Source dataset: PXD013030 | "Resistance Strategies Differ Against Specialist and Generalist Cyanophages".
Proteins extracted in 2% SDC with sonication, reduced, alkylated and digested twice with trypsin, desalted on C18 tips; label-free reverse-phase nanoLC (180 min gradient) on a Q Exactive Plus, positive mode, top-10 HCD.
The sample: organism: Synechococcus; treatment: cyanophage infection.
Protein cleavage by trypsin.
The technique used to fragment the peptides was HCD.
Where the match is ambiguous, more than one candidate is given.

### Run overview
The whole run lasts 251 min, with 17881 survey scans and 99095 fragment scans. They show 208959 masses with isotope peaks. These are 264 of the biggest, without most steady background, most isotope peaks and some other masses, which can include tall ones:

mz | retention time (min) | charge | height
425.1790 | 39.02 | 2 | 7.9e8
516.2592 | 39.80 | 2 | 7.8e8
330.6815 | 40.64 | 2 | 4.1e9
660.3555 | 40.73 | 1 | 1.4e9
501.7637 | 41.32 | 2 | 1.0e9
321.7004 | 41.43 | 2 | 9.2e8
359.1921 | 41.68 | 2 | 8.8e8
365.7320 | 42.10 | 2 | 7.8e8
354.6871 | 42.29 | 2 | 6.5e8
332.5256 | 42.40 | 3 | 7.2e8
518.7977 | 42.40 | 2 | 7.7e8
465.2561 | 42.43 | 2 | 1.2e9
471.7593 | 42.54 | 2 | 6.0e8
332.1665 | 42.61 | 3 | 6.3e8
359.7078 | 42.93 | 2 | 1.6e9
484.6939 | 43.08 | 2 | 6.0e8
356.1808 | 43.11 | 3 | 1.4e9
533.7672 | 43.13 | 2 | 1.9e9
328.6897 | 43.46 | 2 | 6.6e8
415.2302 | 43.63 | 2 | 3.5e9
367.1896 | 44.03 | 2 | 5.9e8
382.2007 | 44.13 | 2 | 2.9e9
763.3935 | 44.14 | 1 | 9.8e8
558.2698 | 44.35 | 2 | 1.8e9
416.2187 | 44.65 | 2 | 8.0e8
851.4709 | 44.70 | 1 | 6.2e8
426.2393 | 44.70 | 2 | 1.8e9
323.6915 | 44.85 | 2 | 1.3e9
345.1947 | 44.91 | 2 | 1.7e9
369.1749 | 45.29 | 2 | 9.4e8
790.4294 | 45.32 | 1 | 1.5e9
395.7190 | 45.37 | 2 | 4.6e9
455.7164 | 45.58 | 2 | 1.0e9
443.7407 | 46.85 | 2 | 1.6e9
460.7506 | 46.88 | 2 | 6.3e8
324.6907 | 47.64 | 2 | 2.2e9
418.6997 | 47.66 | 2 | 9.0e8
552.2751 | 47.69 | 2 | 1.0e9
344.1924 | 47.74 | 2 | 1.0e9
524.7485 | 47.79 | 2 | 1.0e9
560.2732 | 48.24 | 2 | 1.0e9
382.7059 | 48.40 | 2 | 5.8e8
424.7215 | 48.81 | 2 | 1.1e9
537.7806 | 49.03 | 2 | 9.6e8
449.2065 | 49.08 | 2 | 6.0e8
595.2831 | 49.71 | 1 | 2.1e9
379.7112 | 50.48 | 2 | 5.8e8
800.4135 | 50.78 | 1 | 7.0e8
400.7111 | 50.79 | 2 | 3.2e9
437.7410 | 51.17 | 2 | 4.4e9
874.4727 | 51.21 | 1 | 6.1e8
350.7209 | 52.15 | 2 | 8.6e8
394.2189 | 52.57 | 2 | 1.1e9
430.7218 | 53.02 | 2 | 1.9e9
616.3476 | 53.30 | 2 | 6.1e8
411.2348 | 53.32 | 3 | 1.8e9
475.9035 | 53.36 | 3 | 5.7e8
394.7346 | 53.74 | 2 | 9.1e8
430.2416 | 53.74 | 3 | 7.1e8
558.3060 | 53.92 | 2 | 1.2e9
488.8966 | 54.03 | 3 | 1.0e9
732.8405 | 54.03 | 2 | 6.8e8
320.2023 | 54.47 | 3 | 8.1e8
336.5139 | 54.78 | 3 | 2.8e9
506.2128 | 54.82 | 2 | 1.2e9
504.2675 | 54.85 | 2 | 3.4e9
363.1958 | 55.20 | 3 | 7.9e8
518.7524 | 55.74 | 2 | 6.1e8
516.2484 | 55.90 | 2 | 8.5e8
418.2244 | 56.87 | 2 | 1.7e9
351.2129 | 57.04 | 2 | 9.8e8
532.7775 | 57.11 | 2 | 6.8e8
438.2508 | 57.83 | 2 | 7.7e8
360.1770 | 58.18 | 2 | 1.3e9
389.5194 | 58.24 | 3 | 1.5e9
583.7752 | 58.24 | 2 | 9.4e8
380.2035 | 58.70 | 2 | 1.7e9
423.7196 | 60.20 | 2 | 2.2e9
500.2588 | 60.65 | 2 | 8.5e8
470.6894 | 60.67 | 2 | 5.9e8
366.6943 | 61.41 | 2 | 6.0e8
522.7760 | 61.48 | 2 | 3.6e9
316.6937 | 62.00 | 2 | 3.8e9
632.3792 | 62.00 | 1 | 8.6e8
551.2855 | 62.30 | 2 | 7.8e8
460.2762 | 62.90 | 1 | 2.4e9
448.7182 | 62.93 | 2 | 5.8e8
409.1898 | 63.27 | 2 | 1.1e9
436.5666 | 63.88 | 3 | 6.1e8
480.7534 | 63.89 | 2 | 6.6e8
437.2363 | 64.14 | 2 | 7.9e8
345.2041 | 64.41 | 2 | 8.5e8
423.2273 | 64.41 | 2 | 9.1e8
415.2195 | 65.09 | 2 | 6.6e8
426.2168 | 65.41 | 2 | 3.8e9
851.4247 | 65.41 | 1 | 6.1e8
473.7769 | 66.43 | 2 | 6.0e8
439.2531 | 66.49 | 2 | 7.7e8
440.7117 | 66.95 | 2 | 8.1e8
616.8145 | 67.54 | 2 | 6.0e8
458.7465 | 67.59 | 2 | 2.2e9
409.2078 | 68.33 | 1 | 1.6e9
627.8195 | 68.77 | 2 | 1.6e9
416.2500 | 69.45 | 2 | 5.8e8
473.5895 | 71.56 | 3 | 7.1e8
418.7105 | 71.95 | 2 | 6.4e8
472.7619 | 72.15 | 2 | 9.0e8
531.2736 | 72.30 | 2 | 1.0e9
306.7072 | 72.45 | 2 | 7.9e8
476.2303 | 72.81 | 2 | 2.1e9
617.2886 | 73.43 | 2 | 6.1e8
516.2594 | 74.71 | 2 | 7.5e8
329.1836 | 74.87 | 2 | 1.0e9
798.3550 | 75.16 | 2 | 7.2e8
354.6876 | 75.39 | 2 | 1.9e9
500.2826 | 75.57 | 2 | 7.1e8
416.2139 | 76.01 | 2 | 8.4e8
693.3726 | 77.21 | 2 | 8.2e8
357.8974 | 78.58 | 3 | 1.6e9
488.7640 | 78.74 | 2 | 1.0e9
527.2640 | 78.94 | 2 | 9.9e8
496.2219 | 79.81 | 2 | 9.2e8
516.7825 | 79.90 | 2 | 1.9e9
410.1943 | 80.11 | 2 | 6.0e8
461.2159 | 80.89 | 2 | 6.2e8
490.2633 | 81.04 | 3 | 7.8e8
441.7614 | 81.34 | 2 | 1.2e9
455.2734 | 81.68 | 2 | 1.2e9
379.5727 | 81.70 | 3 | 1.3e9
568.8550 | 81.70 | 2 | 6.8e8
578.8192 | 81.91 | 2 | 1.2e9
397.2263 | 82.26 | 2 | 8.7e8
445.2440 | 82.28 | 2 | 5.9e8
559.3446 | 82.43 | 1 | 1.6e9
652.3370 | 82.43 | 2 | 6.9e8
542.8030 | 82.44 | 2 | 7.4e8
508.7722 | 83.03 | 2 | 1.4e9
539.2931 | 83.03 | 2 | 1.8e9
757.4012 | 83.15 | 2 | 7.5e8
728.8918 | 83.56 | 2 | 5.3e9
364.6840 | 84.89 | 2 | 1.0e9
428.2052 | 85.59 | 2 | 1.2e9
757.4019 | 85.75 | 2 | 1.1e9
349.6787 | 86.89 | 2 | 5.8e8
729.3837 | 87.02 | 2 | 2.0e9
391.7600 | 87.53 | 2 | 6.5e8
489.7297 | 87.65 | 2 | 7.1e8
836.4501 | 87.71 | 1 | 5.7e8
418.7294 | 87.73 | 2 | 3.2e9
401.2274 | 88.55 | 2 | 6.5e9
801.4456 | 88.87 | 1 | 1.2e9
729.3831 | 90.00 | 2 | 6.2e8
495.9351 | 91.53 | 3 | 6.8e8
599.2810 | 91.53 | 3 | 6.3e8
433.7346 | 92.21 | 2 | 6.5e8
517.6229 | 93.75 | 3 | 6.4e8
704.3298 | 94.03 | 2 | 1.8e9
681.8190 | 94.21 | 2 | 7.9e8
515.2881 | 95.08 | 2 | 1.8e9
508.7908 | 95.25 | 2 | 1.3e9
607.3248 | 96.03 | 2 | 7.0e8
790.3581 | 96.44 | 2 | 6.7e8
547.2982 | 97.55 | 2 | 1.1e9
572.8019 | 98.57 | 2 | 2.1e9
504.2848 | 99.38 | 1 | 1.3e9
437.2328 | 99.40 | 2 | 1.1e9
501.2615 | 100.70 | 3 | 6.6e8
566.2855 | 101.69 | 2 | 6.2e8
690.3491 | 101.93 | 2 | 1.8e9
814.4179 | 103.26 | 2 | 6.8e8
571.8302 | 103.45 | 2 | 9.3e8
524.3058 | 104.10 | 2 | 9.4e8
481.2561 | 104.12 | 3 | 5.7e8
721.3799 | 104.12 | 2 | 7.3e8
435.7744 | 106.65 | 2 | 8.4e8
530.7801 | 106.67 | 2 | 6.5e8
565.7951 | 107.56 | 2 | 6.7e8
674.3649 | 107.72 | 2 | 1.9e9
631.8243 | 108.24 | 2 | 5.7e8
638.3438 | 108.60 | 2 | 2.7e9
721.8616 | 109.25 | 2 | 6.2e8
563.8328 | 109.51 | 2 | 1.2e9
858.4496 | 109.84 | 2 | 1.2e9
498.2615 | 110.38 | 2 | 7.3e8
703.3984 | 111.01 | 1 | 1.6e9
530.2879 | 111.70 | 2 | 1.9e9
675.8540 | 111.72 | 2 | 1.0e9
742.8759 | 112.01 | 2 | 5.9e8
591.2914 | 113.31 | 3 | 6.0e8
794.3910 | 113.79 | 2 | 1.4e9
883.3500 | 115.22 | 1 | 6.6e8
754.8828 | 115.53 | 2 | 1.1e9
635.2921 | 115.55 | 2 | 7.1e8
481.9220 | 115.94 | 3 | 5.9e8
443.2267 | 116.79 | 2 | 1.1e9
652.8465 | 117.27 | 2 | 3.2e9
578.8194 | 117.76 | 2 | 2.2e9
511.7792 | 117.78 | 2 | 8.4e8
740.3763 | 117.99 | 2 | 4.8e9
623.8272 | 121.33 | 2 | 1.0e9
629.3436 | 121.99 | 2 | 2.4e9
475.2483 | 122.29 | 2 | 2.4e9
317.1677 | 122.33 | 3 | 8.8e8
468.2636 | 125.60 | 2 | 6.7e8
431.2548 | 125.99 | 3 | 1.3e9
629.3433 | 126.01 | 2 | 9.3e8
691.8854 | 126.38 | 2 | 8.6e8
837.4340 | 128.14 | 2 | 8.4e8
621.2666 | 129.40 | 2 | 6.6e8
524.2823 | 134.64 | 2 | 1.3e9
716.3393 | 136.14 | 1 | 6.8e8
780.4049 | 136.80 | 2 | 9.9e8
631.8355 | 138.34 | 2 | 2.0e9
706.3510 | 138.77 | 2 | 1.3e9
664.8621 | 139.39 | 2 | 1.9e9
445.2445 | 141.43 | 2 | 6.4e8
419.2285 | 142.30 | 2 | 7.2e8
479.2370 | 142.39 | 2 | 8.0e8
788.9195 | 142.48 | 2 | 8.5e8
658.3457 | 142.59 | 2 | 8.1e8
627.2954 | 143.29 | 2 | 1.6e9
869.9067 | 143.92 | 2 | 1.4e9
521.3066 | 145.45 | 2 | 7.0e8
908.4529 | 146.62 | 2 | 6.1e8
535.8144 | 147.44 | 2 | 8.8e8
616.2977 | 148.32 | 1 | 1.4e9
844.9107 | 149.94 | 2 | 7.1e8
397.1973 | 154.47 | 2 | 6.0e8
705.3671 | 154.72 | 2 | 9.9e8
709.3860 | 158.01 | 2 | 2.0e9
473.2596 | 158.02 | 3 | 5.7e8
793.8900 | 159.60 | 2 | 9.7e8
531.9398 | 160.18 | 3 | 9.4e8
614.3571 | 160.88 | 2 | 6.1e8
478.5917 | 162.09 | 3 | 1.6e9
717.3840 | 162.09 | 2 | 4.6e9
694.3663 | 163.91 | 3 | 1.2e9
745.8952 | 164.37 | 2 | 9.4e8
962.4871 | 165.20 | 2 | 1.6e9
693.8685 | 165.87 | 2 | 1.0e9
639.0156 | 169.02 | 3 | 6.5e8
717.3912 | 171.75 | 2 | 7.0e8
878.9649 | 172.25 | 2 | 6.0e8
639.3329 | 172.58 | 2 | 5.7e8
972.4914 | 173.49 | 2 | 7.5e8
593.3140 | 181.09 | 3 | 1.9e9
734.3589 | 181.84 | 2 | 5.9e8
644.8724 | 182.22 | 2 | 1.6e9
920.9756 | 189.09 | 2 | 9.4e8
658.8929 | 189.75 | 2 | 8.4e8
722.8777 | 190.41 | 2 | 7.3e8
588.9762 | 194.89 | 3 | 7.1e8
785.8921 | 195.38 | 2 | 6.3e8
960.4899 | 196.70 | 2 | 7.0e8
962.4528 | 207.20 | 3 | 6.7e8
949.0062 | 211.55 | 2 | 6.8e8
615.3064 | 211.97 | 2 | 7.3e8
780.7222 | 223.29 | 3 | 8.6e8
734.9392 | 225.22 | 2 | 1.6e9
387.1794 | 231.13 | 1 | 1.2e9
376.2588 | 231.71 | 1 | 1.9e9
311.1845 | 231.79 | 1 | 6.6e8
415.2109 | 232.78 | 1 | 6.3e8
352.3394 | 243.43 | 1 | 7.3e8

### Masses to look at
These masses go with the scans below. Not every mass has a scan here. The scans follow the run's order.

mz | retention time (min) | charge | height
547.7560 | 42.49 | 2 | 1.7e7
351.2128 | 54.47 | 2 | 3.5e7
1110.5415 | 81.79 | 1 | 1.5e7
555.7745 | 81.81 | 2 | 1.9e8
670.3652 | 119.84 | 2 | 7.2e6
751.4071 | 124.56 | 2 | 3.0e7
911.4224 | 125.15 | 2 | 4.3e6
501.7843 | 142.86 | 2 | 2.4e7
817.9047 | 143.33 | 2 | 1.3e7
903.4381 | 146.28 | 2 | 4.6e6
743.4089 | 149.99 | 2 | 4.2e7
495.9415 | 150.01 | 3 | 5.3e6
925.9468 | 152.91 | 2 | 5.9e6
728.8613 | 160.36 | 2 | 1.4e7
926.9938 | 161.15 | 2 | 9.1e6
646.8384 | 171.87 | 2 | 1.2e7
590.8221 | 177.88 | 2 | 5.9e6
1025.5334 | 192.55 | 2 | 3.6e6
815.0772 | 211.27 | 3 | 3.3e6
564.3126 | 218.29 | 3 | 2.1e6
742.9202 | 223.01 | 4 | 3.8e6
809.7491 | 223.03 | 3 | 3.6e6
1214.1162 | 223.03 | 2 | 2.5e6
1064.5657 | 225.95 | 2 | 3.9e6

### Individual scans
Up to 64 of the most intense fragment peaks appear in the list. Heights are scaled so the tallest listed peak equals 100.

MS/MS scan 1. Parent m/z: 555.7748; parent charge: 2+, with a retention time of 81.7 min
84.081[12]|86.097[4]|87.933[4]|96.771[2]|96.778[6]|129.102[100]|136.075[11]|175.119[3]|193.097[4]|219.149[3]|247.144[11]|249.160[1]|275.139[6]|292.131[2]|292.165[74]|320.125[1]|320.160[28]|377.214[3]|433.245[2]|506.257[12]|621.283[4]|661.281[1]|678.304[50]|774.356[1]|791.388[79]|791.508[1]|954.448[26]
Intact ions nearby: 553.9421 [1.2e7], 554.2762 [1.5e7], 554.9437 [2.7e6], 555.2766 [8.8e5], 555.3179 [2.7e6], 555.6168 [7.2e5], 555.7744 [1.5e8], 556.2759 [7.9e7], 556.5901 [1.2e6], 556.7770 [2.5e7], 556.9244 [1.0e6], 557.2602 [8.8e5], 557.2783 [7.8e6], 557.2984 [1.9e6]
Peptide call: (cam)-VYLGDETTR
Probability: 85%
Matched peaks: 129.10 a1 | 791.39 y7 | 292.17 a2 | 678.30 y6 | 320.16 b2 | 954.45 y8 | 506.26 y4 | 136.08 immonium Y | 86.10 immonium L/I | 621.28 y5 | 377.21 y3 | 175.12 y1 | 433.25 b3 | 774.36 y7-NH3 | 661.28 y6-NH3

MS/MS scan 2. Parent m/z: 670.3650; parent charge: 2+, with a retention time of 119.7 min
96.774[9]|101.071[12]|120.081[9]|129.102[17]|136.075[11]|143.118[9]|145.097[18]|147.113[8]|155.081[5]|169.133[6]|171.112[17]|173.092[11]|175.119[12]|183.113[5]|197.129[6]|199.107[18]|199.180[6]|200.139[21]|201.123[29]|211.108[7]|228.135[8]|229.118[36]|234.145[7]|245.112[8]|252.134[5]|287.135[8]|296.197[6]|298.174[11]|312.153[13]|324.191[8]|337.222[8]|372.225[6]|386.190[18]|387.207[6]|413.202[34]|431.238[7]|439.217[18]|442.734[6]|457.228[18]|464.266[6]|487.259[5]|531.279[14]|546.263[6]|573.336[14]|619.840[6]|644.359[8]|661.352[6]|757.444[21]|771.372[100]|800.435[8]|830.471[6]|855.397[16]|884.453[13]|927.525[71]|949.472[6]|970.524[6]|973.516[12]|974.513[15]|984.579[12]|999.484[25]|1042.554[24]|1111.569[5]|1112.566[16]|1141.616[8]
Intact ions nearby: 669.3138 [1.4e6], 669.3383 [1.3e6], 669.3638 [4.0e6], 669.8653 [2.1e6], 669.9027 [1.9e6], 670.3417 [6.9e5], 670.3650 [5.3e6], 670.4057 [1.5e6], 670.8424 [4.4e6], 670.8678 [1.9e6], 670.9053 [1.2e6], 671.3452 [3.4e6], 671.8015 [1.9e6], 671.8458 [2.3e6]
Peptide call: TPVDPSGLPTVTR
Probability: 99%
Matched peaks: 927.53 y9 | 413.20 b4 | 1042.55 y10 | 199.11 b2 | 171.11 a2 | 573.34 y5 | 312.15 PVD internal | 175.12 y1 | 298.17 b3 | 1141.62 y11 | 464.27 y9 2+ | 661.35 precursor-H2O 2+ | 830.47 y8 | 619.84 y12 2+ | 372.23 y7 2+
Looks chimeric with: EVIDLPQDAANR, charge 2, m/z 670.84; its peaks: 229.12 b2 | 431.24 y4 | 457.23 b4 | 546.26 y5 | 771.37 y7 | 884.45 y8 | 999.48 y9 | 1112.57 y10

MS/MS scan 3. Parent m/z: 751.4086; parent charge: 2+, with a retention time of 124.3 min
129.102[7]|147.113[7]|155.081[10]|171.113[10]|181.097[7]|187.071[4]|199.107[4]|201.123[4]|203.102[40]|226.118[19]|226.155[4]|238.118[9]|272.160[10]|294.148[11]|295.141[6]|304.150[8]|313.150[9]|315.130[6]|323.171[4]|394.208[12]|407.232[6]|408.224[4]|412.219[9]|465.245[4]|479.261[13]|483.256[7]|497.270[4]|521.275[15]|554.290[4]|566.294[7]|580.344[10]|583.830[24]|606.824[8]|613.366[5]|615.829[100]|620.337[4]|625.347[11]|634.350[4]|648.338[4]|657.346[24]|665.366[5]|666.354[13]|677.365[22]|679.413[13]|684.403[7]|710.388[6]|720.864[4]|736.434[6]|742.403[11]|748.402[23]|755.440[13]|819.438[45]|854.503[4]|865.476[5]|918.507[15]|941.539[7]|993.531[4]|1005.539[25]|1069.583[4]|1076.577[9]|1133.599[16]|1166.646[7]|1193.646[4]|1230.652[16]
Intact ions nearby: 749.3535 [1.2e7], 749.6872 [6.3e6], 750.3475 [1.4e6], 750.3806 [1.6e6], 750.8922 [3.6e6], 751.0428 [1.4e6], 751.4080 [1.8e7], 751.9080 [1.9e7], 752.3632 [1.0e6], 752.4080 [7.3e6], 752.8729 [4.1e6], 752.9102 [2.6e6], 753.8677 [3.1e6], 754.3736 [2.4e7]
Peptide call: LGTPGASVAAGVNLM(ox)K
Probability: 99%
Matched peaks: 615.83 y13 2+ | 819.44 y8 | 1005.54 y10 | 657.35 y14-H2O 2+ | 583.83 y13-CH4SO 2+ | 748.40 y7 | 677.37 y6 | 226.12 PGA internal | 1230.65 y13 | 1133.60 y12 | 521.28 y4 | 918.51 y9 | 755.44 y8-CH4SO | 666.35 y14 2+ | 479.26 b6-H2O | 294.15 y2 | 742.40 precursor-H2O 2+ | 171.11 b2 | 155.08 PG internal | 272.16 b3 | 313.15 GTPG internal | 412.22 PGASV internal | 1076.58 y11 | 606.82 y13-H2O 2+ | 147.11 y1 | 129.10 y1-H2O | 566.29 b7-H2O | 1166.65 y13-CH4SO | 941.54 y10-CH4SO | 684.40 y7-CH4SO | 483.26 PGASVA internal | 181.10 TP-H2O internal | 407.23 y3 | 613.37 y6-CH4SO | 665.37 b8-H2O | 634.35 y14-CH4SO 2+ | 620.34 y5 | 408.22 b5-H2O | 497.27 b6 | 199.11 TP internal

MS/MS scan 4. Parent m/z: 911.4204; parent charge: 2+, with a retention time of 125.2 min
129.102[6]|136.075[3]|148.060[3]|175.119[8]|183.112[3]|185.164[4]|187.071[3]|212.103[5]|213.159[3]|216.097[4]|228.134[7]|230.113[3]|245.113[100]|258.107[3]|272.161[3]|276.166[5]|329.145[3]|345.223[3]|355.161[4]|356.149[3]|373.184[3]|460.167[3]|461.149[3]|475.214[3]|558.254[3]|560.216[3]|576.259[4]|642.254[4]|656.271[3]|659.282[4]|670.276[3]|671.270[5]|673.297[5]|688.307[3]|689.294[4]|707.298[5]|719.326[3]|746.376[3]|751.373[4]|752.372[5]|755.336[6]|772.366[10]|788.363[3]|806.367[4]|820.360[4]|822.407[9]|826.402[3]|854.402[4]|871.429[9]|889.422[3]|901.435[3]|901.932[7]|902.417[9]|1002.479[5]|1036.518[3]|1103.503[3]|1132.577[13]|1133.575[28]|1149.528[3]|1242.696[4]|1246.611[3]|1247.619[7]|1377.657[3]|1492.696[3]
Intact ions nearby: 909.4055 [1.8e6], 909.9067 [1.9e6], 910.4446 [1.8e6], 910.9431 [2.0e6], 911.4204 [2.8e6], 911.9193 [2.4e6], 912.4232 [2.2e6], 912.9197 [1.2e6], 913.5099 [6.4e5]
Peptide call: VIC(cam)NGEVVMTTGSTQPE
Probability: 99%
Matched peaks: 245.11 y2 | 772.37 b7 | 902.42 precursor-H2O 2+ | 871.43 b8 | 755.34 b7-NH3 | 1002.48 b9 | 673.30 b6 | 212.10 TQ-H2O internal | 854.40 b8-NH3 | 820.36 y8 | 185.16 a2 | 355.16 y3-H2O | 148.06 y1 | 719.33 y7 | 213.16 b2 | 656.27 b6-NH3 | 187.07 GE internal | 356.15 y3-NH3 | 230.11 TQ internal | 1149.53 y11 | 1103.50 b10 | 373.18 b3

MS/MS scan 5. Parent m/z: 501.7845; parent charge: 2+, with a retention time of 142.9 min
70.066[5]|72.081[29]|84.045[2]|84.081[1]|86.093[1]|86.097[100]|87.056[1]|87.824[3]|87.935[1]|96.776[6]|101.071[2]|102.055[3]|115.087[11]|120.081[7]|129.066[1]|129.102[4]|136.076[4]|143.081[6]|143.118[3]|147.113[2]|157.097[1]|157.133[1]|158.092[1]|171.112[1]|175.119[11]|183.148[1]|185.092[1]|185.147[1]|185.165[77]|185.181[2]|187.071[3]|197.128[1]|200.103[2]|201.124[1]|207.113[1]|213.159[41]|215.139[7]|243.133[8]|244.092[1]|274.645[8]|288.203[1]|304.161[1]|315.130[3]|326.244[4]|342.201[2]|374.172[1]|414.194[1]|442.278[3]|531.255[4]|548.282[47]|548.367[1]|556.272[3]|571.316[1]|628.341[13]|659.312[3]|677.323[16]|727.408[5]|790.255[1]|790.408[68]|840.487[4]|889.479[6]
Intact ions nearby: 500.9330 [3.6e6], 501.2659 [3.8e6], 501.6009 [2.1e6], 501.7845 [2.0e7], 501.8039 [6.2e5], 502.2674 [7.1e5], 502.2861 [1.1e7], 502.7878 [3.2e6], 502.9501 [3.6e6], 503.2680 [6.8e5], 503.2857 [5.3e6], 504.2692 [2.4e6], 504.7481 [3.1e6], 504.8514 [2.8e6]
Peptide call: IVLEPFER
Probability: 99%
Matched peaks: 86.10 immonium L/I | 185.17 a2 | 790.41 y6 | 548.28 y4 | 213.16 b2 | 72.08 immonium V | 677.32 y5 | 175.12 y1 | 274.65 y4 2+ | 243.13 LE internal | 120.08 immonium F | 215.14 LE-CO internal | 889.48 y7 | 70.07 immonium P | 326.24 b3 | 531.26 y4-NH3 | 102.06 immonium E | 659.31 y5-H2O | 342.20 VLE internal | 84.05 immonium E-H2O | 374.17 EPF internal | 158.09 y1-NH3 | 304.16 y2

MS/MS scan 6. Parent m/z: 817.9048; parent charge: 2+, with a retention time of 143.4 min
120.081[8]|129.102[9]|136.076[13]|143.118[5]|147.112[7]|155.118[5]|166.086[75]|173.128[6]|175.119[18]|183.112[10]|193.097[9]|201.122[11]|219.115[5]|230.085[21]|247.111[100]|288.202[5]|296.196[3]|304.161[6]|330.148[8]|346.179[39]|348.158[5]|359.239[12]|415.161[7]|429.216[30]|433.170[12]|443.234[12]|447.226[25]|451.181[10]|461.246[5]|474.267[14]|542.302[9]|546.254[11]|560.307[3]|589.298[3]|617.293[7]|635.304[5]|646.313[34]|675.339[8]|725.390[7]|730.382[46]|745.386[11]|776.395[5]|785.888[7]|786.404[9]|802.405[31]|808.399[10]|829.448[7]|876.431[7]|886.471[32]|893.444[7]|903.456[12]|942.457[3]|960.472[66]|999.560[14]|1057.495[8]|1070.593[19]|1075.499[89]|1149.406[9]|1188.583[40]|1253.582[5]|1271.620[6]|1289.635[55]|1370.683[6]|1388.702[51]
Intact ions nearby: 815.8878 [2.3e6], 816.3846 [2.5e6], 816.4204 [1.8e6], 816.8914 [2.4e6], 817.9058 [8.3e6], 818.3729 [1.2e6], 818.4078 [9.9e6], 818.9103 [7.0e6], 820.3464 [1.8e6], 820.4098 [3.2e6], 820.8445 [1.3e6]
Peptide call: VM(ox)VTIDGTGVGDDALR
Probability: 99%
Matched peaks: 247.11 b2 | 1075.50 y11 | 960.47 y10 | 1289.64 y13 | 1388.70 y14 | 1188.58 y12 | 346.18 b3 | 646.31 y6 | 802.41 y8 | 429.22 b4-H2O | 447.23 b4 | 175.12 y1 | 474.27 y4 | 903.46 y9 | 359.24 y3 | 745.39 y7 | 201.12 VT internal | 183.11 b2-CH4SO | 542.30 b5-H2O | 1057.50 y11-H2O | 330.15 M(ox)VT-H2O internal | 675.34 b6 | 173.13 VT-CO internal | 1370.68 y14-H2O | 1271.62 y13-H2O | 288.20 y2 | 348.16 M(ox)VT internal | 219.12 a2 | 589.30 y5 | 560.31 b5 | 942.46 y10-H2O

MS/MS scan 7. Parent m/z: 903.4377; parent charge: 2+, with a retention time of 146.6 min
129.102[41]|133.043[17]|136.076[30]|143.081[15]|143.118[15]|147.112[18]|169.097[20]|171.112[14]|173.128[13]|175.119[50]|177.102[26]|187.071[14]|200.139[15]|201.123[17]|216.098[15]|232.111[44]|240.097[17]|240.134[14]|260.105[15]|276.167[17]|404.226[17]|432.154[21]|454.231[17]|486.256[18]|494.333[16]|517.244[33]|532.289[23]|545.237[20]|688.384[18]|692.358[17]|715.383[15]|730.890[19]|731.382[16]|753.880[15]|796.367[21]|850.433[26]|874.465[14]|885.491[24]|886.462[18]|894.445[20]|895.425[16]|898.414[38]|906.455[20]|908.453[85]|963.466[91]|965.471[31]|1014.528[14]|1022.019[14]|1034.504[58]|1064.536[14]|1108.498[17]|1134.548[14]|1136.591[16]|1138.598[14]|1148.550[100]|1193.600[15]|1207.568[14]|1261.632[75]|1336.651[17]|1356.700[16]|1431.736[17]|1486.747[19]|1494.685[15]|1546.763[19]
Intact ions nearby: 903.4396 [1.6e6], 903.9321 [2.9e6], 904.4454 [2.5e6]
Peptide call: C(cam)VDGLLNAGC(cam)TLQQTR
Probability: 99%
Matched peaks: 1148.55 y10 | 963.47 y8 | 1261.63 y11 | 1034.50 y9 | 175.12 y1 | 232.11 a2 | 517.24 a5 | 532.29 y4 | 432.15 b4 | 545.24 b5 | 906.46 y7 | 1546.76 y14 | 276.17 y2 | 404.23 y3 | 1431.74 y13 | 133.04 a1 | 1356.70 y12-H2O | 260.11 b2 | 143.12 GL-CO internal | 171.11 GL internal

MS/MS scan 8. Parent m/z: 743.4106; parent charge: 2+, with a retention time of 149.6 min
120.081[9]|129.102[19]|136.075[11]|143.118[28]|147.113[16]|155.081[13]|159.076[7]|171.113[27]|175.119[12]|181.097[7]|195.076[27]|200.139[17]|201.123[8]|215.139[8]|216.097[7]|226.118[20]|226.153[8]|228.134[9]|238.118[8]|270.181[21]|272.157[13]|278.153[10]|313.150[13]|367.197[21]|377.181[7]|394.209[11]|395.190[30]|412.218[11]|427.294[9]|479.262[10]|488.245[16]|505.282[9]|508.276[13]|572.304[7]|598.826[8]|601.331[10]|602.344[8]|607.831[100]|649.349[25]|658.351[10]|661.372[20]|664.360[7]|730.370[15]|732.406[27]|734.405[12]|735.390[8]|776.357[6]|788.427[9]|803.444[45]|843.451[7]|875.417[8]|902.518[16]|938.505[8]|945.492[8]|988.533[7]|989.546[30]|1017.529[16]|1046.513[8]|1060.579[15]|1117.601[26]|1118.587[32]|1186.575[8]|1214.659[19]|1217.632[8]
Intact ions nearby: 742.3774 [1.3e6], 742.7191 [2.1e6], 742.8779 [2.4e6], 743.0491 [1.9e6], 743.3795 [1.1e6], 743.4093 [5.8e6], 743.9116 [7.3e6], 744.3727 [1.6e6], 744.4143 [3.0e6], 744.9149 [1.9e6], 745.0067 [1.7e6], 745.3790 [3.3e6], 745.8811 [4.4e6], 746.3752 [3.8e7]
Compared with scan 3, the neutral mass is about 16.00 Da lighter. Shared peaks include scan 3's b2, b3 and y1. Shifted by that mass: scan 3's y2 to 278.15, y4 to 505.28, y6 to 661.37, y7 to 732.41, y8 to 803.44.
Peptide call: LGTPGASVAAGVNLMK
Probability: 99%
Matched peaks: 607.83 y13 2+ | 803.44 y8 | 989.55 y10 | 143.12 a2 | 171.11 b2 | 732.41 y7 | 1117.60 y12 | 649.35 y14-H2O 2+ | 661.37 y6 | 226.12 PGA internal | 129.10 y1-H2O | 1214.66 y13 | 200.14 NL-CO internal | 147.11 y1 | 902.52 y9 | 1060.58 y11 | 155.08 PG internal | 313.15 GTPG internal | 272.16 b3 | 734.41 precursor-H2O 2+ | 412.22 PGASV internal | 278.15 y2 | 479.26 b6-H2O | 658.35 y14 2+ | 505.28 y4 | 228.13 NL internal | 598.83 y13-H2O 2+ | 216.10 GAS internal | 159.08 GT internal

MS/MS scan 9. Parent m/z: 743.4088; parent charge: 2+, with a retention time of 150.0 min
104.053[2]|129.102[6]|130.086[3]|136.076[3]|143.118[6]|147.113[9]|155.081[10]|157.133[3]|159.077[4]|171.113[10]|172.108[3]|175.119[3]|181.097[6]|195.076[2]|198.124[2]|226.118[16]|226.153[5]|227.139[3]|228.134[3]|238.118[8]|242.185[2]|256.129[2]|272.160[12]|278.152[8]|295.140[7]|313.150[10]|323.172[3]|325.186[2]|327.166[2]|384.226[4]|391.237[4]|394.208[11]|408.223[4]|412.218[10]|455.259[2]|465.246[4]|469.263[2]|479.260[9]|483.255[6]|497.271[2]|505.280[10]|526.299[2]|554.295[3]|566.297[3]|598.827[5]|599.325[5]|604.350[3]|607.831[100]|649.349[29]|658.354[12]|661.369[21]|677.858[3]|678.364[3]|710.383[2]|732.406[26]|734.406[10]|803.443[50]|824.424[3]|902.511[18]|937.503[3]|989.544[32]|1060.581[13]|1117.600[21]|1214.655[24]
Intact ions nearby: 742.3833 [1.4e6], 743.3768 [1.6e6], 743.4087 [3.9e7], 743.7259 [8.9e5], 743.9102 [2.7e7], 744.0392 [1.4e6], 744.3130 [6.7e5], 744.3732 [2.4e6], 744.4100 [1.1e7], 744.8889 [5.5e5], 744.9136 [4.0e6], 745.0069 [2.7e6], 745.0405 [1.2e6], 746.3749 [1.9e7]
Same precursor as scan 8 and at about the same time. Recurring here: scan 8's y8, y9, y10, y11, y12, y13, y13 2+ and y14 2+.
Peptide call: LGTPGASVAAGVNLMK
Probability: 99%
Matched peaks: 607.83 y13 2+ | 803.44 y8 | 989.54 y10 | 649.35 y14-H2O 2+ | 732.41 y7 | 1214.66 y13 | 661.37 y6 | 1117.60 y12 | 902.51 y9 | 226.12 PGA internal | 1060.58 y11 | 658.35 y14 2+ | 272.16 b3 | 155.08 PG internal | 412.22 PGASV internal | 734.41 precursor-H2O 2+ | 171.11 b2 | 505.28 y4 | 313.15 GTPG internal | 147.11 y1 | 479.26 b6-H2O | 238.12 GTP-H2O internal | 278.15 y2 | 483.26 PGASVA internal | 143.12 a2 | 129.10 y1-H2O | 599.33 y13-H2O 2+ 13C | 598.83 y13-H2O 2+ | 384.23 GVNL internal | 391.24 y3 | 159.08 GT internal | 408.22 b5-H2O | 678.36 y15-H2O 2+ 13C | 604.35 y5 | 677.86 y15-H2O 2+ | 566.30 b7-H2O | 130.09 y1-NH3 | 228.13 NL internal | 104.05 immonium M | 497.27 b6 | 256.13 GTP internal | 327.17 TPGA internal

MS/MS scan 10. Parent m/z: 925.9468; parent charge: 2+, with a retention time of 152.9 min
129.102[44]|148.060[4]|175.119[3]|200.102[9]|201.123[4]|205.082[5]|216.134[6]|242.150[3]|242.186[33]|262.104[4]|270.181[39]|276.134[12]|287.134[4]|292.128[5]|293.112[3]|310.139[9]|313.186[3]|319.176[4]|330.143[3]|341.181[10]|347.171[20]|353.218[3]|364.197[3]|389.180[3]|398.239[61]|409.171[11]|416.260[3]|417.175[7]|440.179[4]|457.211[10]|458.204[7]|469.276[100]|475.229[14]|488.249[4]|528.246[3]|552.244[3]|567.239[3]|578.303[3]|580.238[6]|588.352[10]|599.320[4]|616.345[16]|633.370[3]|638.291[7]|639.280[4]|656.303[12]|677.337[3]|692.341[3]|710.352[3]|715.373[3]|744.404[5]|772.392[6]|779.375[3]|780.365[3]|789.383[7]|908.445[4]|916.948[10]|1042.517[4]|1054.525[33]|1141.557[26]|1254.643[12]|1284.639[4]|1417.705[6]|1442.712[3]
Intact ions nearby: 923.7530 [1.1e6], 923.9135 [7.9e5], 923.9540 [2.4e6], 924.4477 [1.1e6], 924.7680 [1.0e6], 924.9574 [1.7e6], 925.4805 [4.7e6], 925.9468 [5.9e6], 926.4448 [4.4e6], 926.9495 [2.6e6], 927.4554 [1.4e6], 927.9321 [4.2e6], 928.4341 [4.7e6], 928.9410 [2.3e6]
Peptide call: DLSKPSTQANLESAFGGE
Probability: 80%
Matched peaks: 409.17 y4 | 205.08 y2 | 201.12 a2 | 1284.64 b12 | 262.10 y3 | 148.06 y1 | 1042.52 b10 | 1442.71 b14 | 567.24 y6 | 677.34 b13-H2O 2+ | 578.30 b11 2+

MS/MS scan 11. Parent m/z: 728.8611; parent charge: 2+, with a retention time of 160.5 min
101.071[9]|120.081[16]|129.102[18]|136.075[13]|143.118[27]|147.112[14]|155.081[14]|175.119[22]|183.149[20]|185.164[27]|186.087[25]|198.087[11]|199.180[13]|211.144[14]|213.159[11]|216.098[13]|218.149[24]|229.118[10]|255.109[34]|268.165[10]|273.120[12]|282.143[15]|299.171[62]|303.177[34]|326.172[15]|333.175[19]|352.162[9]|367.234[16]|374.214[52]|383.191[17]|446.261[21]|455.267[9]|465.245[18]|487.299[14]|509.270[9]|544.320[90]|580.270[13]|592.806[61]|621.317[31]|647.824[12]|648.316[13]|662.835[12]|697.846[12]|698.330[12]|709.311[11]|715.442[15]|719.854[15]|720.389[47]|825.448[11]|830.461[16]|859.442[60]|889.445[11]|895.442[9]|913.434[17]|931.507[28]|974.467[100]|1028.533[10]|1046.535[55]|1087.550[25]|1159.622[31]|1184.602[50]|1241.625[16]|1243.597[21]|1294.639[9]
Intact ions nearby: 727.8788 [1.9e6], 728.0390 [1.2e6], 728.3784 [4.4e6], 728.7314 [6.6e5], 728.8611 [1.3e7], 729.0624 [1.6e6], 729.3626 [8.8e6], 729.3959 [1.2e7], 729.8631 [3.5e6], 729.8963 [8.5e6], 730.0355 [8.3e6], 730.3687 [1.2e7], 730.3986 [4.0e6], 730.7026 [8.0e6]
Peptide call: GGTGPLDEWGIAGAR
Probability: 99%
Matched peaks: 974.47 y9 | 544.32 y6 | 299.17 GIAG internal | 592.81 y11 2+ | 859.44 y8 | 374.21 y4 | 1184.60 y11 | 255.11 b4-H2O | 303.18 y3 | 621.32 y12 2+ | 1087.55 y10 | 175.12 y1 | 183.15 PL-CO internal | 465.25 b6-H2O | 383.19 GPLD internal | 1241.63 y12 | 719.85 precursor-H2O 2+ | 326.17 PLD internal | 155.08 GP internal | 211.14 PL internal | 487.30 y5 | 580.27 b7-H2O | 216.10 b3 | 662.84 y13-H2O 2+ | 273.12 b4 | 198.09 b3-H2O | 709.31 b8-H2O | 268.17 GPL internal | 229.12 LD internal | 352.16 b5-H2O

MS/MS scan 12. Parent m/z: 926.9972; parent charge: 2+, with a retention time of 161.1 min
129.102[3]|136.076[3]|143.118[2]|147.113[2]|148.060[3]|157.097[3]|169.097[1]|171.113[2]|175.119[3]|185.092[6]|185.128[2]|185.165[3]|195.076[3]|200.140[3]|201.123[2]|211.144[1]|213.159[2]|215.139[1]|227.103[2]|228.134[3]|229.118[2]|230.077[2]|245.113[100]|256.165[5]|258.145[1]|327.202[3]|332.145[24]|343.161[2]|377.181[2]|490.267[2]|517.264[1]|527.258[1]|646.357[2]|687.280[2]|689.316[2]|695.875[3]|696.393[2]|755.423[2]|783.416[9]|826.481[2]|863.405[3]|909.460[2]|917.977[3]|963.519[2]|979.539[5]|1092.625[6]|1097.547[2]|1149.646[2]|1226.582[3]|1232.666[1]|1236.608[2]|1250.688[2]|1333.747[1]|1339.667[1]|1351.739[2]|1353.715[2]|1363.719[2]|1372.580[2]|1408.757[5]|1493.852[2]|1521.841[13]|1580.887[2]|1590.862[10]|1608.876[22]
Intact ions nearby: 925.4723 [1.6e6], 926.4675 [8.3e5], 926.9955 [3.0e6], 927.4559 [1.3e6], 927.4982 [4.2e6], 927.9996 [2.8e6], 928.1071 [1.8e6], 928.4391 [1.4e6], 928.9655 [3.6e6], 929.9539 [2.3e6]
Peptide call: AAIAYGVHPVIGTTGLSPE
Probability: 99%
Matched peaks: 245.11 y2 | 332.15 y3 | 1608.88 b17 | 1521.84 b16 | 1590.86 b17-H2O | 783.42 b8 | 1092.63 b11 | 185.09 SP internal | 1408.76 b15 | 979.54 b10 | 256.17 b3 | 157.10 GV internal | 148.06 y1 | 327.20 b4 | 185.17 VI-CO internal | 136.08 immonium Y | 695.88 b15-H2O 2+ | 129.10 GV-CO internal | 917.98 precursor-H2O 2+ | 1580.89 a17 | 1250.69 b13 | 201.12 LS internal | 1493.85 a16 | 646.36 b7 | 143.12 IG-CO internal | 171.11 IG internal | 1149.65 b12 | 755.42 a8 | 1351.74 b14 | 490.27 b5 | 213.16 VI internal | 1363.72 y14 | 227.10 y2-H2O | 185.13 AI internal | 1232.67 b13-H2O | 258.15 GLS internal

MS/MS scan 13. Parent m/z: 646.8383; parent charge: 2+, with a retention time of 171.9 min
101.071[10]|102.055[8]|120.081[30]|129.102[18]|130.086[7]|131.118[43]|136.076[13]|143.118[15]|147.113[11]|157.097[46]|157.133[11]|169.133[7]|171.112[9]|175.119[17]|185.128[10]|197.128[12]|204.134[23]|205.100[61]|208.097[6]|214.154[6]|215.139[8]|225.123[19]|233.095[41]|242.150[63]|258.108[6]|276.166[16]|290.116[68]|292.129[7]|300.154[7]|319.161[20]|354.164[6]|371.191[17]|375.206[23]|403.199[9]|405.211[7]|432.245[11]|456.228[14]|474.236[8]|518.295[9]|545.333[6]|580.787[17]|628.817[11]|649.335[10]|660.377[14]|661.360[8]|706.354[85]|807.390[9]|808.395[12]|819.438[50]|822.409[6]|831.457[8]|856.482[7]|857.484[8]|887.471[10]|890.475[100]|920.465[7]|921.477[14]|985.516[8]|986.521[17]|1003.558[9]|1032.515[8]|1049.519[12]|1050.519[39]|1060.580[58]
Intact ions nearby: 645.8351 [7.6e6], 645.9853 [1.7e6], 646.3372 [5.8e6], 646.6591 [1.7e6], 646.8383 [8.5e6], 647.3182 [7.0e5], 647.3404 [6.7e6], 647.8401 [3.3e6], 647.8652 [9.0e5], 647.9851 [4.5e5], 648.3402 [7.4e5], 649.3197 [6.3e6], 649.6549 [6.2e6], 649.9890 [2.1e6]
Peptide call: TMGIALGMIETR
Probability: 99%
Matched peaks: 890.48 y8 | 706.35 y6 | 290.12 b3 | 242.15 GIA internal | 205.10 a2 | 1060.58 y10 | 819.44 y7 | 233.10 b2 | 375.21 a4 | 175.12 y1 | 276.17 y2 | 143.12 GI-CO internal | 456.23 b5-H2O | 157.13 IA-CO internal | 185.13 IA internal | 649.34 y5 | 171.11 GI internal | 1003.56 y9 | 403.20 b4 | 518.30 y4 | 102.06 immonium E | 474.24 b5 | 405.21 y3

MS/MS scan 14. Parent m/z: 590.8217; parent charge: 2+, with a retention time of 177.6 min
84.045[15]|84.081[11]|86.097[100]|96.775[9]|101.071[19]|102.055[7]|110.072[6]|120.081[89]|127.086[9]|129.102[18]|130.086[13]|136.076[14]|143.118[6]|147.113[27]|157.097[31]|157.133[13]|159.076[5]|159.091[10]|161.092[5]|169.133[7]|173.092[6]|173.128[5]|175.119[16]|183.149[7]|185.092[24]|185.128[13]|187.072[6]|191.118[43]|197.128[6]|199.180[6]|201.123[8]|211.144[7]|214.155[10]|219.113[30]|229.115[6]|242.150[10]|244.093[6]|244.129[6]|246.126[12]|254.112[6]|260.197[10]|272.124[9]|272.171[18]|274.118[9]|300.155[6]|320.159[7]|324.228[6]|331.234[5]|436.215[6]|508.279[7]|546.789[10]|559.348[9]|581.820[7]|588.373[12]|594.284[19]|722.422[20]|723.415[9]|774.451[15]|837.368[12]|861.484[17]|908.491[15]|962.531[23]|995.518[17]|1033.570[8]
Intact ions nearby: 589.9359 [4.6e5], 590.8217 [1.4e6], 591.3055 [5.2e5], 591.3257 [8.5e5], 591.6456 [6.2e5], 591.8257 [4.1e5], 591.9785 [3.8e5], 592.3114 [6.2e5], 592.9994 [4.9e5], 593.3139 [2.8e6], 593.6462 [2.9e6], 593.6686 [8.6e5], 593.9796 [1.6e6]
Peptide call: FATSWTNLIK
Probability: 99%
Matched peaks: 86.10 immonium L/I | 120.08 immonium F | 191.12 a2 | 219.11 b2 | 147.11 y1 | 962.53 y8 | 129.10 y1-H2O | 861.48 y7 | 774.45 y6 | 130.09 y1-NH3 | 246.13 SW-CO internal | 588.37 y5 | 84.08 immonium K-NH3 | 260.20 y2 | 159.09 immonium W | 274.12 SW internal | 1033.57 y9 | 581.82 precursor-H2O 2+ | 508.28 y9-H2O 2+ | 320.16 b3 | 173.09 AT internal

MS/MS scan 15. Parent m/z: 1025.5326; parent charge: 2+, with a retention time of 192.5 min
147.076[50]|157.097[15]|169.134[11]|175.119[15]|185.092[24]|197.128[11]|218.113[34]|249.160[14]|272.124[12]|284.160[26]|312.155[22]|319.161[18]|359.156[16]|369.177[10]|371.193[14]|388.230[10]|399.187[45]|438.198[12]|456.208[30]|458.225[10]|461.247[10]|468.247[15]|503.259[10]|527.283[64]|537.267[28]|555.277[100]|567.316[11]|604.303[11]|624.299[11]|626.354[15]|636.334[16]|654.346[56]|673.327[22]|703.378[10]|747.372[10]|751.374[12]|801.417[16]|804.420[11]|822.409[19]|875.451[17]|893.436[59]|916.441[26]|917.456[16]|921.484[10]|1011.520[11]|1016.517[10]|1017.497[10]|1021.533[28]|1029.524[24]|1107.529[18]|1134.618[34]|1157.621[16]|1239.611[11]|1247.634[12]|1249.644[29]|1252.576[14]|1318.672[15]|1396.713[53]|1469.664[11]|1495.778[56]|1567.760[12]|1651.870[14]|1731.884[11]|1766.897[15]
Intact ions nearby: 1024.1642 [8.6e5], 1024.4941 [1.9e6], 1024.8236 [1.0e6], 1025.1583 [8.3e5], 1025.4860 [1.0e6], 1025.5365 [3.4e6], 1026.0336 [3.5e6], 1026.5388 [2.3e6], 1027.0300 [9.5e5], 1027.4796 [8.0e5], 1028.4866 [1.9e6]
Peptide call: SPVDGVVFDLKPTATGFTAQ
Probability: 99%
Matched peaks: 555.28 b6 | 527.28 a6 | 893.44 y9 | 1495.78 y14 | 654.35 b7 | 1396.71 y13 | 147.08 y1 | 399.19 b4 | 1134.62 y11 | 218.11 y2 | 456.21 b5 | 1249.64 y12 | 537.27 b6-H2O | 1021.53 y10 | 916.44 b9 | 284.16 b3 | 1029.52 b10 | 185.09 b2 | 312.16 PVD internal | 319.16 y3 | 801.42 b8 | 636.33 b7-H2O | 1157.62 b11 | 157.10 a2 | 468.25 PVDGV internal | 1766.90 y17 | 626.35 a7 | 371.19 a4 | 1651.87 y16 | 272.12 VDG internal | 438.20 b5-H2O | 169.13 PV-CO internal | 624.30 y6 | 567.32 PVDGVV internal | 1731.88 b17 | 1011.52 b10-H2O | 197.13 PV internal | 369.18 PVDG internal | 1016.52 precursor-H2O 2+

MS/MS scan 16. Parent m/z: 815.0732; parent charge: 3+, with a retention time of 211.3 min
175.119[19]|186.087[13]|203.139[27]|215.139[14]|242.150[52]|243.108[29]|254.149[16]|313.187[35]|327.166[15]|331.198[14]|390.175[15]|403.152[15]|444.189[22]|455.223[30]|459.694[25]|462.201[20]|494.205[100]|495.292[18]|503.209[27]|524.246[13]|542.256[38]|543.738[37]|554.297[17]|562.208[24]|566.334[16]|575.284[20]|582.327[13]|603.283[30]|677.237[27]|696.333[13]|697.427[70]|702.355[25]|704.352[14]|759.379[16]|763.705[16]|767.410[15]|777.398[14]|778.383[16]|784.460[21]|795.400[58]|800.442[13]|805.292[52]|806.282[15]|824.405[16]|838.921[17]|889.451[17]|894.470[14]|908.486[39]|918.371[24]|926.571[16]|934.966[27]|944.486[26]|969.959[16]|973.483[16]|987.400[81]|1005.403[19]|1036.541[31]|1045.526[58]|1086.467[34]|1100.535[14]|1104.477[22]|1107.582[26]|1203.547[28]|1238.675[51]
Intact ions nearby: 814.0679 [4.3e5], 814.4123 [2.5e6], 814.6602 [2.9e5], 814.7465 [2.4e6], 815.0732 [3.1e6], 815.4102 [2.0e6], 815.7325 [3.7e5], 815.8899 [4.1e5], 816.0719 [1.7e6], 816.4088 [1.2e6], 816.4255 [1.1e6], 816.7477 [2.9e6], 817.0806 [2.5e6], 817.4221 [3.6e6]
Peptide call: SVM(ox)GAIPGGWVNNVTELVNQGER
Probability: 90%
Matched peaks: 1045.53 y9 | 603.28 y5 | 934.97 y17 2+ | 944.49 y8 | 702.36 y6 | 444.19 b5-H2O | 462.20 b5 | 575.28 b6 | 175.12 y1 | 327.17 b4-CH4SO

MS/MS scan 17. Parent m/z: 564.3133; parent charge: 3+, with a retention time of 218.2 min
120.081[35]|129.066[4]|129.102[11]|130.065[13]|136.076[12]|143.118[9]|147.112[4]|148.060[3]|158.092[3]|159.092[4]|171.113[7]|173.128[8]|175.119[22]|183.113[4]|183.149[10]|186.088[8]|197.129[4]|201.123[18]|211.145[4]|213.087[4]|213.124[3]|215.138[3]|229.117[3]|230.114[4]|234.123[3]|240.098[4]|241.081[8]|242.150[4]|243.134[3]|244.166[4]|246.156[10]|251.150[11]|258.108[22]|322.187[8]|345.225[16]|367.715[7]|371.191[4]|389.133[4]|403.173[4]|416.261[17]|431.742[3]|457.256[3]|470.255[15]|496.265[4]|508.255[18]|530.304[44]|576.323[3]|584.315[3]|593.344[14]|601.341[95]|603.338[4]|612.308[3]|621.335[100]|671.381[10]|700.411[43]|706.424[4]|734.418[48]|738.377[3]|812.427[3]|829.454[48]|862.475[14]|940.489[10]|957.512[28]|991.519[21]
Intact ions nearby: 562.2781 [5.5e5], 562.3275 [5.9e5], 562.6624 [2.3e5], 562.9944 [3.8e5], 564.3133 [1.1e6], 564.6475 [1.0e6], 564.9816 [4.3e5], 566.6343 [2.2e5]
Peptide call: LHAADLIQEVANAVAR
Probability: 99%
Matched peaks: 621.34 b6 | 601.34 y6 | 829.45 y8 | 734.42 b7 | 530.30 y5 | 700.41 y7 | 957.51 y9 | 258.11 QE internal | 175.12 y1 | 991.52 b9 | 508.26 b5 | 201.12 DL-CO internal | 416.26 y4 | 345.23 y3 | 470.26 y9-H2O 2+ | 593.34 a6 | 862.48 b8 | 251.15 b2 | 940.49 y9-NH3 | 246.16 y2 | 143.12 VA-CO internal | 322.19 b3 | 186.09 AN internal | 171.11 VA internal | 367.72 b7 2+ | 371.19 IQE internal | 240.10 QE-H2O internal | 496.27 b9 2+ | 706.42 a7 | 242.15 IQ internal | 230.11 QE-CO internal | 431.74 b8 2+ | 584.32 y6-NH3 | 457.26 y13 3+ | 812.43 y8-NH3 | 229.12 DL internal | 158.09 y1-NH3

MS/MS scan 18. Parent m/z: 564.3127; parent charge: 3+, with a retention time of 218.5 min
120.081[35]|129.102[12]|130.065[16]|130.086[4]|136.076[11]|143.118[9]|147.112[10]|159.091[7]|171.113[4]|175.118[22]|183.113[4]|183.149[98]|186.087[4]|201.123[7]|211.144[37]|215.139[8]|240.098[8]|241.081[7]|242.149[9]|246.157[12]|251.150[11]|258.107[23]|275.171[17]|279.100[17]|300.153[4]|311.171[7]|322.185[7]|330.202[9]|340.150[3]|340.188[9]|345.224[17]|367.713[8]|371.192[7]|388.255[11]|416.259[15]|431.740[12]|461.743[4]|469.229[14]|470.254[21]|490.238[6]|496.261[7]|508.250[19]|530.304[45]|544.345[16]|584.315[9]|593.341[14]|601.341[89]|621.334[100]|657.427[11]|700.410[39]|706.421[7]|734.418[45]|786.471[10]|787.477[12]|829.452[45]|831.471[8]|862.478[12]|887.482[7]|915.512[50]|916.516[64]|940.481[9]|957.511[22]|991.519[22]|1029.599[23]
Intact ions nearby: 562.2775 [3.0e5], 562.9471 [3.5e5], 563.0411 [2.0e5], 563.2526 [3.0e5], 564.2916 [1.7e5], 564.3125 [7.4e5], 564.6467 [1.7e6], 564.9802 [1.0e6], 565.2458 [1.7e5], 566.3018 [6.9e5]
Same precursor as scan 17 and at about the same time. Recurring here: that scan's y2, y3, y4, y5, y6, y7, y8 and y9.
Peptide call: LHAADLIQEVANAVAR
Probability: 99%
Matched peaks: 621.33 b6 | 601.34 y6 | 530.30 y5 | 829.45 y8 | 734.42 b7 | 700.41 y7 | 258.11 QE internal | 991.52 b9 | 957.51 y9 | 175.12 y1 | 470.25 y9-H2O 2+ | 508.25 b5 | 345.22 y3 | 416.26 y4 | 593.34 a6 | 431.74 b8 2+ | 862.48 b8 | 246.16 y2 | 251.15 b2 | 940.48 y9-NH3 | 143.12 VA-CO internal | 242.15 IQ internal | 584.32 y6-NH3 | 367.71 b7 2+ | 240.10 QE-H2O internal | 496.26 b9 2+ | 706.42 a7 | 322.19 b3 | 311.17 b6 2+ | 371.19 IQE internal | 490.24 b5-H2O | 171.11 VA internal | 186.09 AN internal | 300.15 ADL internal

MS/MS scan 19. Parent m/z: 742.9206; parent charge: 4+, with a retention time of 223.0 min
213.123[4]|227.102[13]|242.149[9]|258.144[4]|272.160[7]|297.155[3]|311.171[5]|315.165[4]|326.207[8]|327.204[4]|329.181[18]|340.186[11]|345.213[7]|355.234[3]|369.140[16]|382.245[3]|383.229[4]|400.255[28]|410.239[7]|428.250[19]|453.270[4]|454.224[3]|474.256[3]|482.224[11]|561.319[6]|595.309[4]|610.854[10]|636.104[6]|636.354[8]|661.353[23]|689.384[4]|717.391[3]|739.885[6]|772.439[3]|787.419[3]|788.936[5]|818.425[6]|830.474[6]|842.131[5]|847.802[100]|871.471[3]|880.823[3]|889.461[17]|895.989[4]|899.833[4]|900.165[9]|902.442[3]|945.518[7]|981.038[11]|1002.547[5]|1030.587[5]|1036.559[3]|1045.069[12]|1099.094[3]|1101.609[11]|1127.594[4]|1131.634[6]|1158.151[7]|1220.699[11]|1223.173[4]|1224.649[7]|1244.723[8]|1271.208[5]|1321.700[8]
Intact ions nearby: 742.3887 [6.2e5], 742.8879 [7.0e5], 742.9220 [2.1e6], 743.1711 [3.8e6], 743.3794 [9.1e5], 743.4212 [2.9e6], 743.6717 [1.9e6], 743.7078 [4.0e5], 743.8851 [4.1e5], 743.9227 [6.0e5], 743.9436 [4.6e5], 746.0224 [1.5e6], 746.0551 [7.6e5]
Peptide call: TGLGVPEILQAVVDRVPPPKDALEEPTK
Probability: 90%
Matched peaks: 847.80 y23 3+ | 400.26 a5 | 661.35 y12 2+ | 428.25 b5 | 329.18 b4 | 227.10 PE internal | 1045.07 y19 2+ | 340.19 PEI internal | 981.04 y18 2+ | 1101.61 y20 2+ | 242.15 LQ internal | 900.17 y25 3+ 13C | 1321.70 y12 | 1158.15 y21 2+ | 345.21 y3 | 410.24 b5-H2O | 1224.65 y11 | 945.52 y17 2+ | 272.16 b3 | 311.17 b4-H2O | 788.94 y14 2+ | 1271.21 y23 2+ | 899.83 y25 3+ | 895.99 y16 2+ | 1127.59 y10 | 453.27 PEIL internal | 327.20 y3-H2O | 315.17 KDA internal | 474.26 y4 | 880.82 y24 3+ | 772.44 y21 3+ | 355.23 ILQ internal | 902.44 y8 | 1036.56 y19-NH3 2+ | 787.42 y7

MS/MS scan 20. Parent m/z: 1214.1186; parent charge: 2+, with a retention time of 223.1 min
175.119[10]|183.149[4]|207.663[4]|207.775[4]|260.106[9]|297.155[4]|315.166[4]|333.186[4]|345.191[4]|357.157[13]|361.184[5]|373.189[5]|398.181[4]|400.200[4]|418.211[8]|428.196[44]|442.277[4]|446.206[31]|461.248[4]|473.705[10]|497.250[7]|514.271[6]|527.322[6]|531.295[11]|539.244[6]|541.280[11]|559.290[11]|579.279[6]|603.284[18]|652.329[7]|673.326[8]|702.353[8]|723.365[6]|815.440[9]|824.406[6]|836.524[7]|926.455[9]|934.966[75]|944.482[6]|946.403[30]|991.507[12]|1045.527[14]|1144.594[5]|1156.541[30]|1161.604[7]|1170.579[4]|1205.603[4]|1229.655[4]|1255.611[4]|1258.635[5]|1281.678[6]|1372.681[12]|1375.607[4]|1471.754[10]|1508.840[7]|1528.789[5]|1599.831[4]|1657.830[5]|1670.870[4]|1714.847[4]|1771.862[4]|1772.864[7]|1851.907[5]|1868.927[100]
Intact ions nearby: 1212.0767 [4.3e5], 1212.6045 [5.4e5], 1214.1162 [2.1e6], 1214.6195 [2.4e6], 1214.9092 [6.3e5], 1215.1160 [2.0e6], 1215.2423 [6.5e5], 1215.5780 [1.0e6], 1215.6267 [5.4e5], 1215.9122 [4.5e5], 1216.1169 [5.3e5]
Against scan 16, this peptide measures about 15.98 Da lighter. Recurring here: scan 16's y1, y5, y6, y8, y9 and y17 2+.
Peptide call: SVMGAIPGGWVNNVTELVNQGER
Probability: 90%
Matched peaks: 1868.93 y17 | 934.97 y17 2+ | 428.20 b5-H2O | 446.21 b5 | 603.28 y5 | 1045.53 y9 | 357.16 b4-H2O | 1372.68 y12 | 991.51 y18 2+ | 559.29 b6 | 541.28 b6-H2O | 531.30 a6 | 175.12 y1 | 1471.75 y13 | 260.11 MGA internal | 815.44 y7 | 702.35 y6 | 418.21 a5 | 1772.86 y16 13C | 497.25 PGGWV internal | 944.48 y8 | 1258.64 y11 | 1851.91 y17-NH3 | 373.19 MGAI internal | 1144.59 y10 | 1657.83 y14 | 361.18 y3 | 398.18 PGGW internal | 1205.60 precursor-NH3 2+ | 1771.86 y16 | 1714.85 y15 | 297.16 NVT-H2O internal | 315.17 NVT internal | 400.20 WVN internal

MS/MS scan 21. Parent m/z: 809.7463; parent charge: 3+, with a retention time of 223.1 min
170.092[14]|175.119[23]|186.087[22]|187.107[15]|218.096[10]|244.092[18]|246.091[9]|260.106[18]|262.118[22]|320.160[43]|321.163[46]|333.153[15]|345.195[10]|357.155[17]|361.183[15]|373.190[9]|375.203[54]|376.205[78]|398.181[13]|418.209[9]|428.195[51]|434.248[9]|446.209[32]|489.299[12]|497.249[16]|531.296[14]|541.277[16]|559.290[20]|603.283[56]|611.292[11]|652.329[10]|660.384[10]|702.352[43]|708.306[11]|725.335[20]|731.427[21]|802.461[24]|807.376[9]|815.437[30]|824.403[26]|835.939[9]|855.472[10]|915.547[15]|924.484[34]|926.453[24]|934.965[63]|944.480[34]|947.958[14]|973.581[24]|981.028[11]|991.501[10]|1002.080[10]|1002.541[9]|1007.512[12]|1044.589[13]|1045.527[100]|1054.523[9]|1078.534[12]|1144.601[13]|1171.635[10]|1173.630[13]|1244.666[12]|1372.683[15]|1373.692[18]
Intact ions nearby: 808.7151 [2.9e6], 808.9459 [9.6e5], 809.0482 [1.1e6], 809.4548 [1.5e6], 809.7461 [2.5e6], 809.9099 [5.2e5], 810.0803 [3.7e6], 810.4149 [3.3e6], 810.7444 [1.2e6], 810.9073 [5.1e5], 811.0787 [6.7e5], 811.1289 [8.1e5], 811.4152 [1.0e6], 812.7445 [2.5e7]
Same neutral mass as scan 20, in a different charge state and at about the same time. The peaks in common include scan 20's y6, y7, y8, y9, y10, y12, y17 2+ and y18 2+.
Peptide call: SVMGAIPGGWVNNVTELVNQGER
Probability: 90%
Matched peaks: 1045.53 y9 | 934.97 y17 2+ | 603.28 y5 | 428.20 b5-H2O | 702.35 y6 | 944.48 y8 | 446.21 b5 | 815.44 y7 | 175.12 y1 | 186.09 QG internal | 559.29 b6 | 1373.69 y12 13C | 260.11 MGA internal | 357.16 b4-H2O | 497.25 PGGWV internal | 541.28 b6-H2O | 361.18 y3 | 187.11 b2 | 1372.68 y12 | 531.30 a6 | 1144.60 y10 | 398.18 PGGW internal | 611.29 PGGWVN internal | 991.50 y18 2+ | 373.19 MGAI internal | 418.21 a5

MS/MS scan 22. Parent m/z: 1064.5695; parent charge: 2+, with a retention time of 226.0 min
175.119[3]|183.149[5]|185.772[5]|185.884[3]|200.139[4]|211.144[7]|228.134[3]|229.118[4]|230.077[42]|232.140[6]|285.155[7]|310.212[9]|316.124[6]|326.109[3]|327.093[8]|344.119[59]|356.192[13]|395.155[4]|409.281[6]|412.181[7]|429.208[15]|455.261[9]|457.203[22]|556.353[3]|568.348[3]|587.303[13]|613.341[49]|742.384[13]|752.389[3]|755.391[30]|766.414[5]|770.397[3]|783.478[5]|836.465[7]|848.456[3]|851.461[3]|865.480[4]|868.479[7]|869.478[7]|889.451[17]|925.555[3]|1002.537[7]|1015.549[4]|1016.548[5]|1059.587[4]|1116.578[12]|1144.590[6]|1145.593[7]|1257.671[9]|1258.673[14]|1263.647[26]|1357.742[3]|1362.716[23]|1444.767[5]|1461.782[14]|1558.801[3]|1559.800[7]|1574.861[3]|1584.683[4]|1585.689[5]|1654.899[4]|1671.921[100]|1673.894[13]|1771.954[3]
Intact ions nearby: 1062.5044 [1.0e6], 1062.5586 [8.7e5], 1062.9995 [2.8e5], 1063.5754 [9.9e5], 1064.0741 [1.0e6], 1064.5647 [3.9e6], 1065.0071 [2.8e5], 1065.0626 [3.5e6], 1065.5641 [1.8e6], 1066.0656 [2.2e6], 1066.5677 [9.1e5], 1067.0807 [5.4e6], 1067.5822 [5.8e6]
Peptide call: DNNIPIVVFNLFEPGNIGR
Probability: 90%
Matched peaks: 1671.92 y15 | 344.12 b3 | 613.34 y6 | 230.08 b2 | 1263.65 y11 | 1362.72 y12 | 457.20 b4 | 889.45 y8 | 429.21 a4 | 1461.78 y13 | 742.38 y7 | 1116.58 y10 | 310.21 PIV internal | 327.09 b3-NH3 | 211.14 IP internal | 285.16 GNI internal | 836.47 y15 2+ | 1002.54 y9 | 409.28 PIVV internal | 316.12 a3 | 232.14 y2 | 183.15 IP-CO internal | 766.41 b7 | 1444.77 y13-NH3 | 200.14 NI-CO internal | 865.48 b8 | 1654.90 y15-NH3 | 326.11 b3-H2O | 228.13 NI internal | 848.46 b8-NH3 | 175.12 y1 | 1574.86 y14 | 556.35 PIVVF internal

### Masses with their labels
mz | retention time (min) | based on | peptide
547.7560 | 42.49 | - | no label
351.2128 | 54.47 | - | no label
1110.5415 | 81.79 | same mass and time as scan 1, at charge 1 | (cam)-VYLGDETTR
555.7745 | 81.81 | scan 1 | (cam)-VYLGDETTR
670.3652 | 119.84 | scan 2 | TPVDPSGLPTVTR
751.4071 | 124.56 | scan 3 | LGTPGASVAAGVNLM(ox)K
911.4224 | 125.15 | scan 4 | VIC(cam)NGEVVMTTGSTQPE
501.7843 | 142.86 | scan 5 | IVLEPFER
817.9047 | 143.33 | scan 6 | VM(ox)VTIDGTGVGDDALR
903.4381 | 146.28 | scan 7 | C(cam)VDGLLNAGC(cam)TLQQTR
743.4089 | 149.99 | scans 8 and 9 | LGTPGASVAAGVNLMK
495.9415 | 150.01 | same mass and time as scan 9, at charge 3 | LGTPGASVAAGVNLMK
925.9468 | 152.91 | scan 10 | DLSKPSTQANLESAFGGE (uncertain)
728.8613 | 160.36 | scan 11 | GGTGPLDEWGIAGAR
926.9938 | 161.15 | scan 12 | AAIAYGVHPVIGTTGLSPE
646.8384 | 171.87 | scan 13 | TMGIALGMIETR
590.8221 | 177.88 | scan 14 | FATSWTNLIK
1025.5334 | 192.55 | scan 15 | SPVDGVVFDLKPTATGFTAQ
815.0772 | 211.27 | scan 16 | SVM(ox)GAIPGGWVNNVTELVNQGER
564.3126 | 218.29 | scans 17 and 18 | LHAADLIQEVANAVAR
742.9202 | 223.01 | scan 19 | TGLGVPEILQAVVDRVPPPKDALEEPTK
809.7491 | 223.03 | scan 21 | SVMGAIPGGWVNNVTELVNQGER
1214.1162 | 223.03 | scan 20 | SVMGAIPGGWVNNVTELVNQGER
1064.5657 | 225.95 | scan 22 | DNNIPIVVFNLFEPGNIGR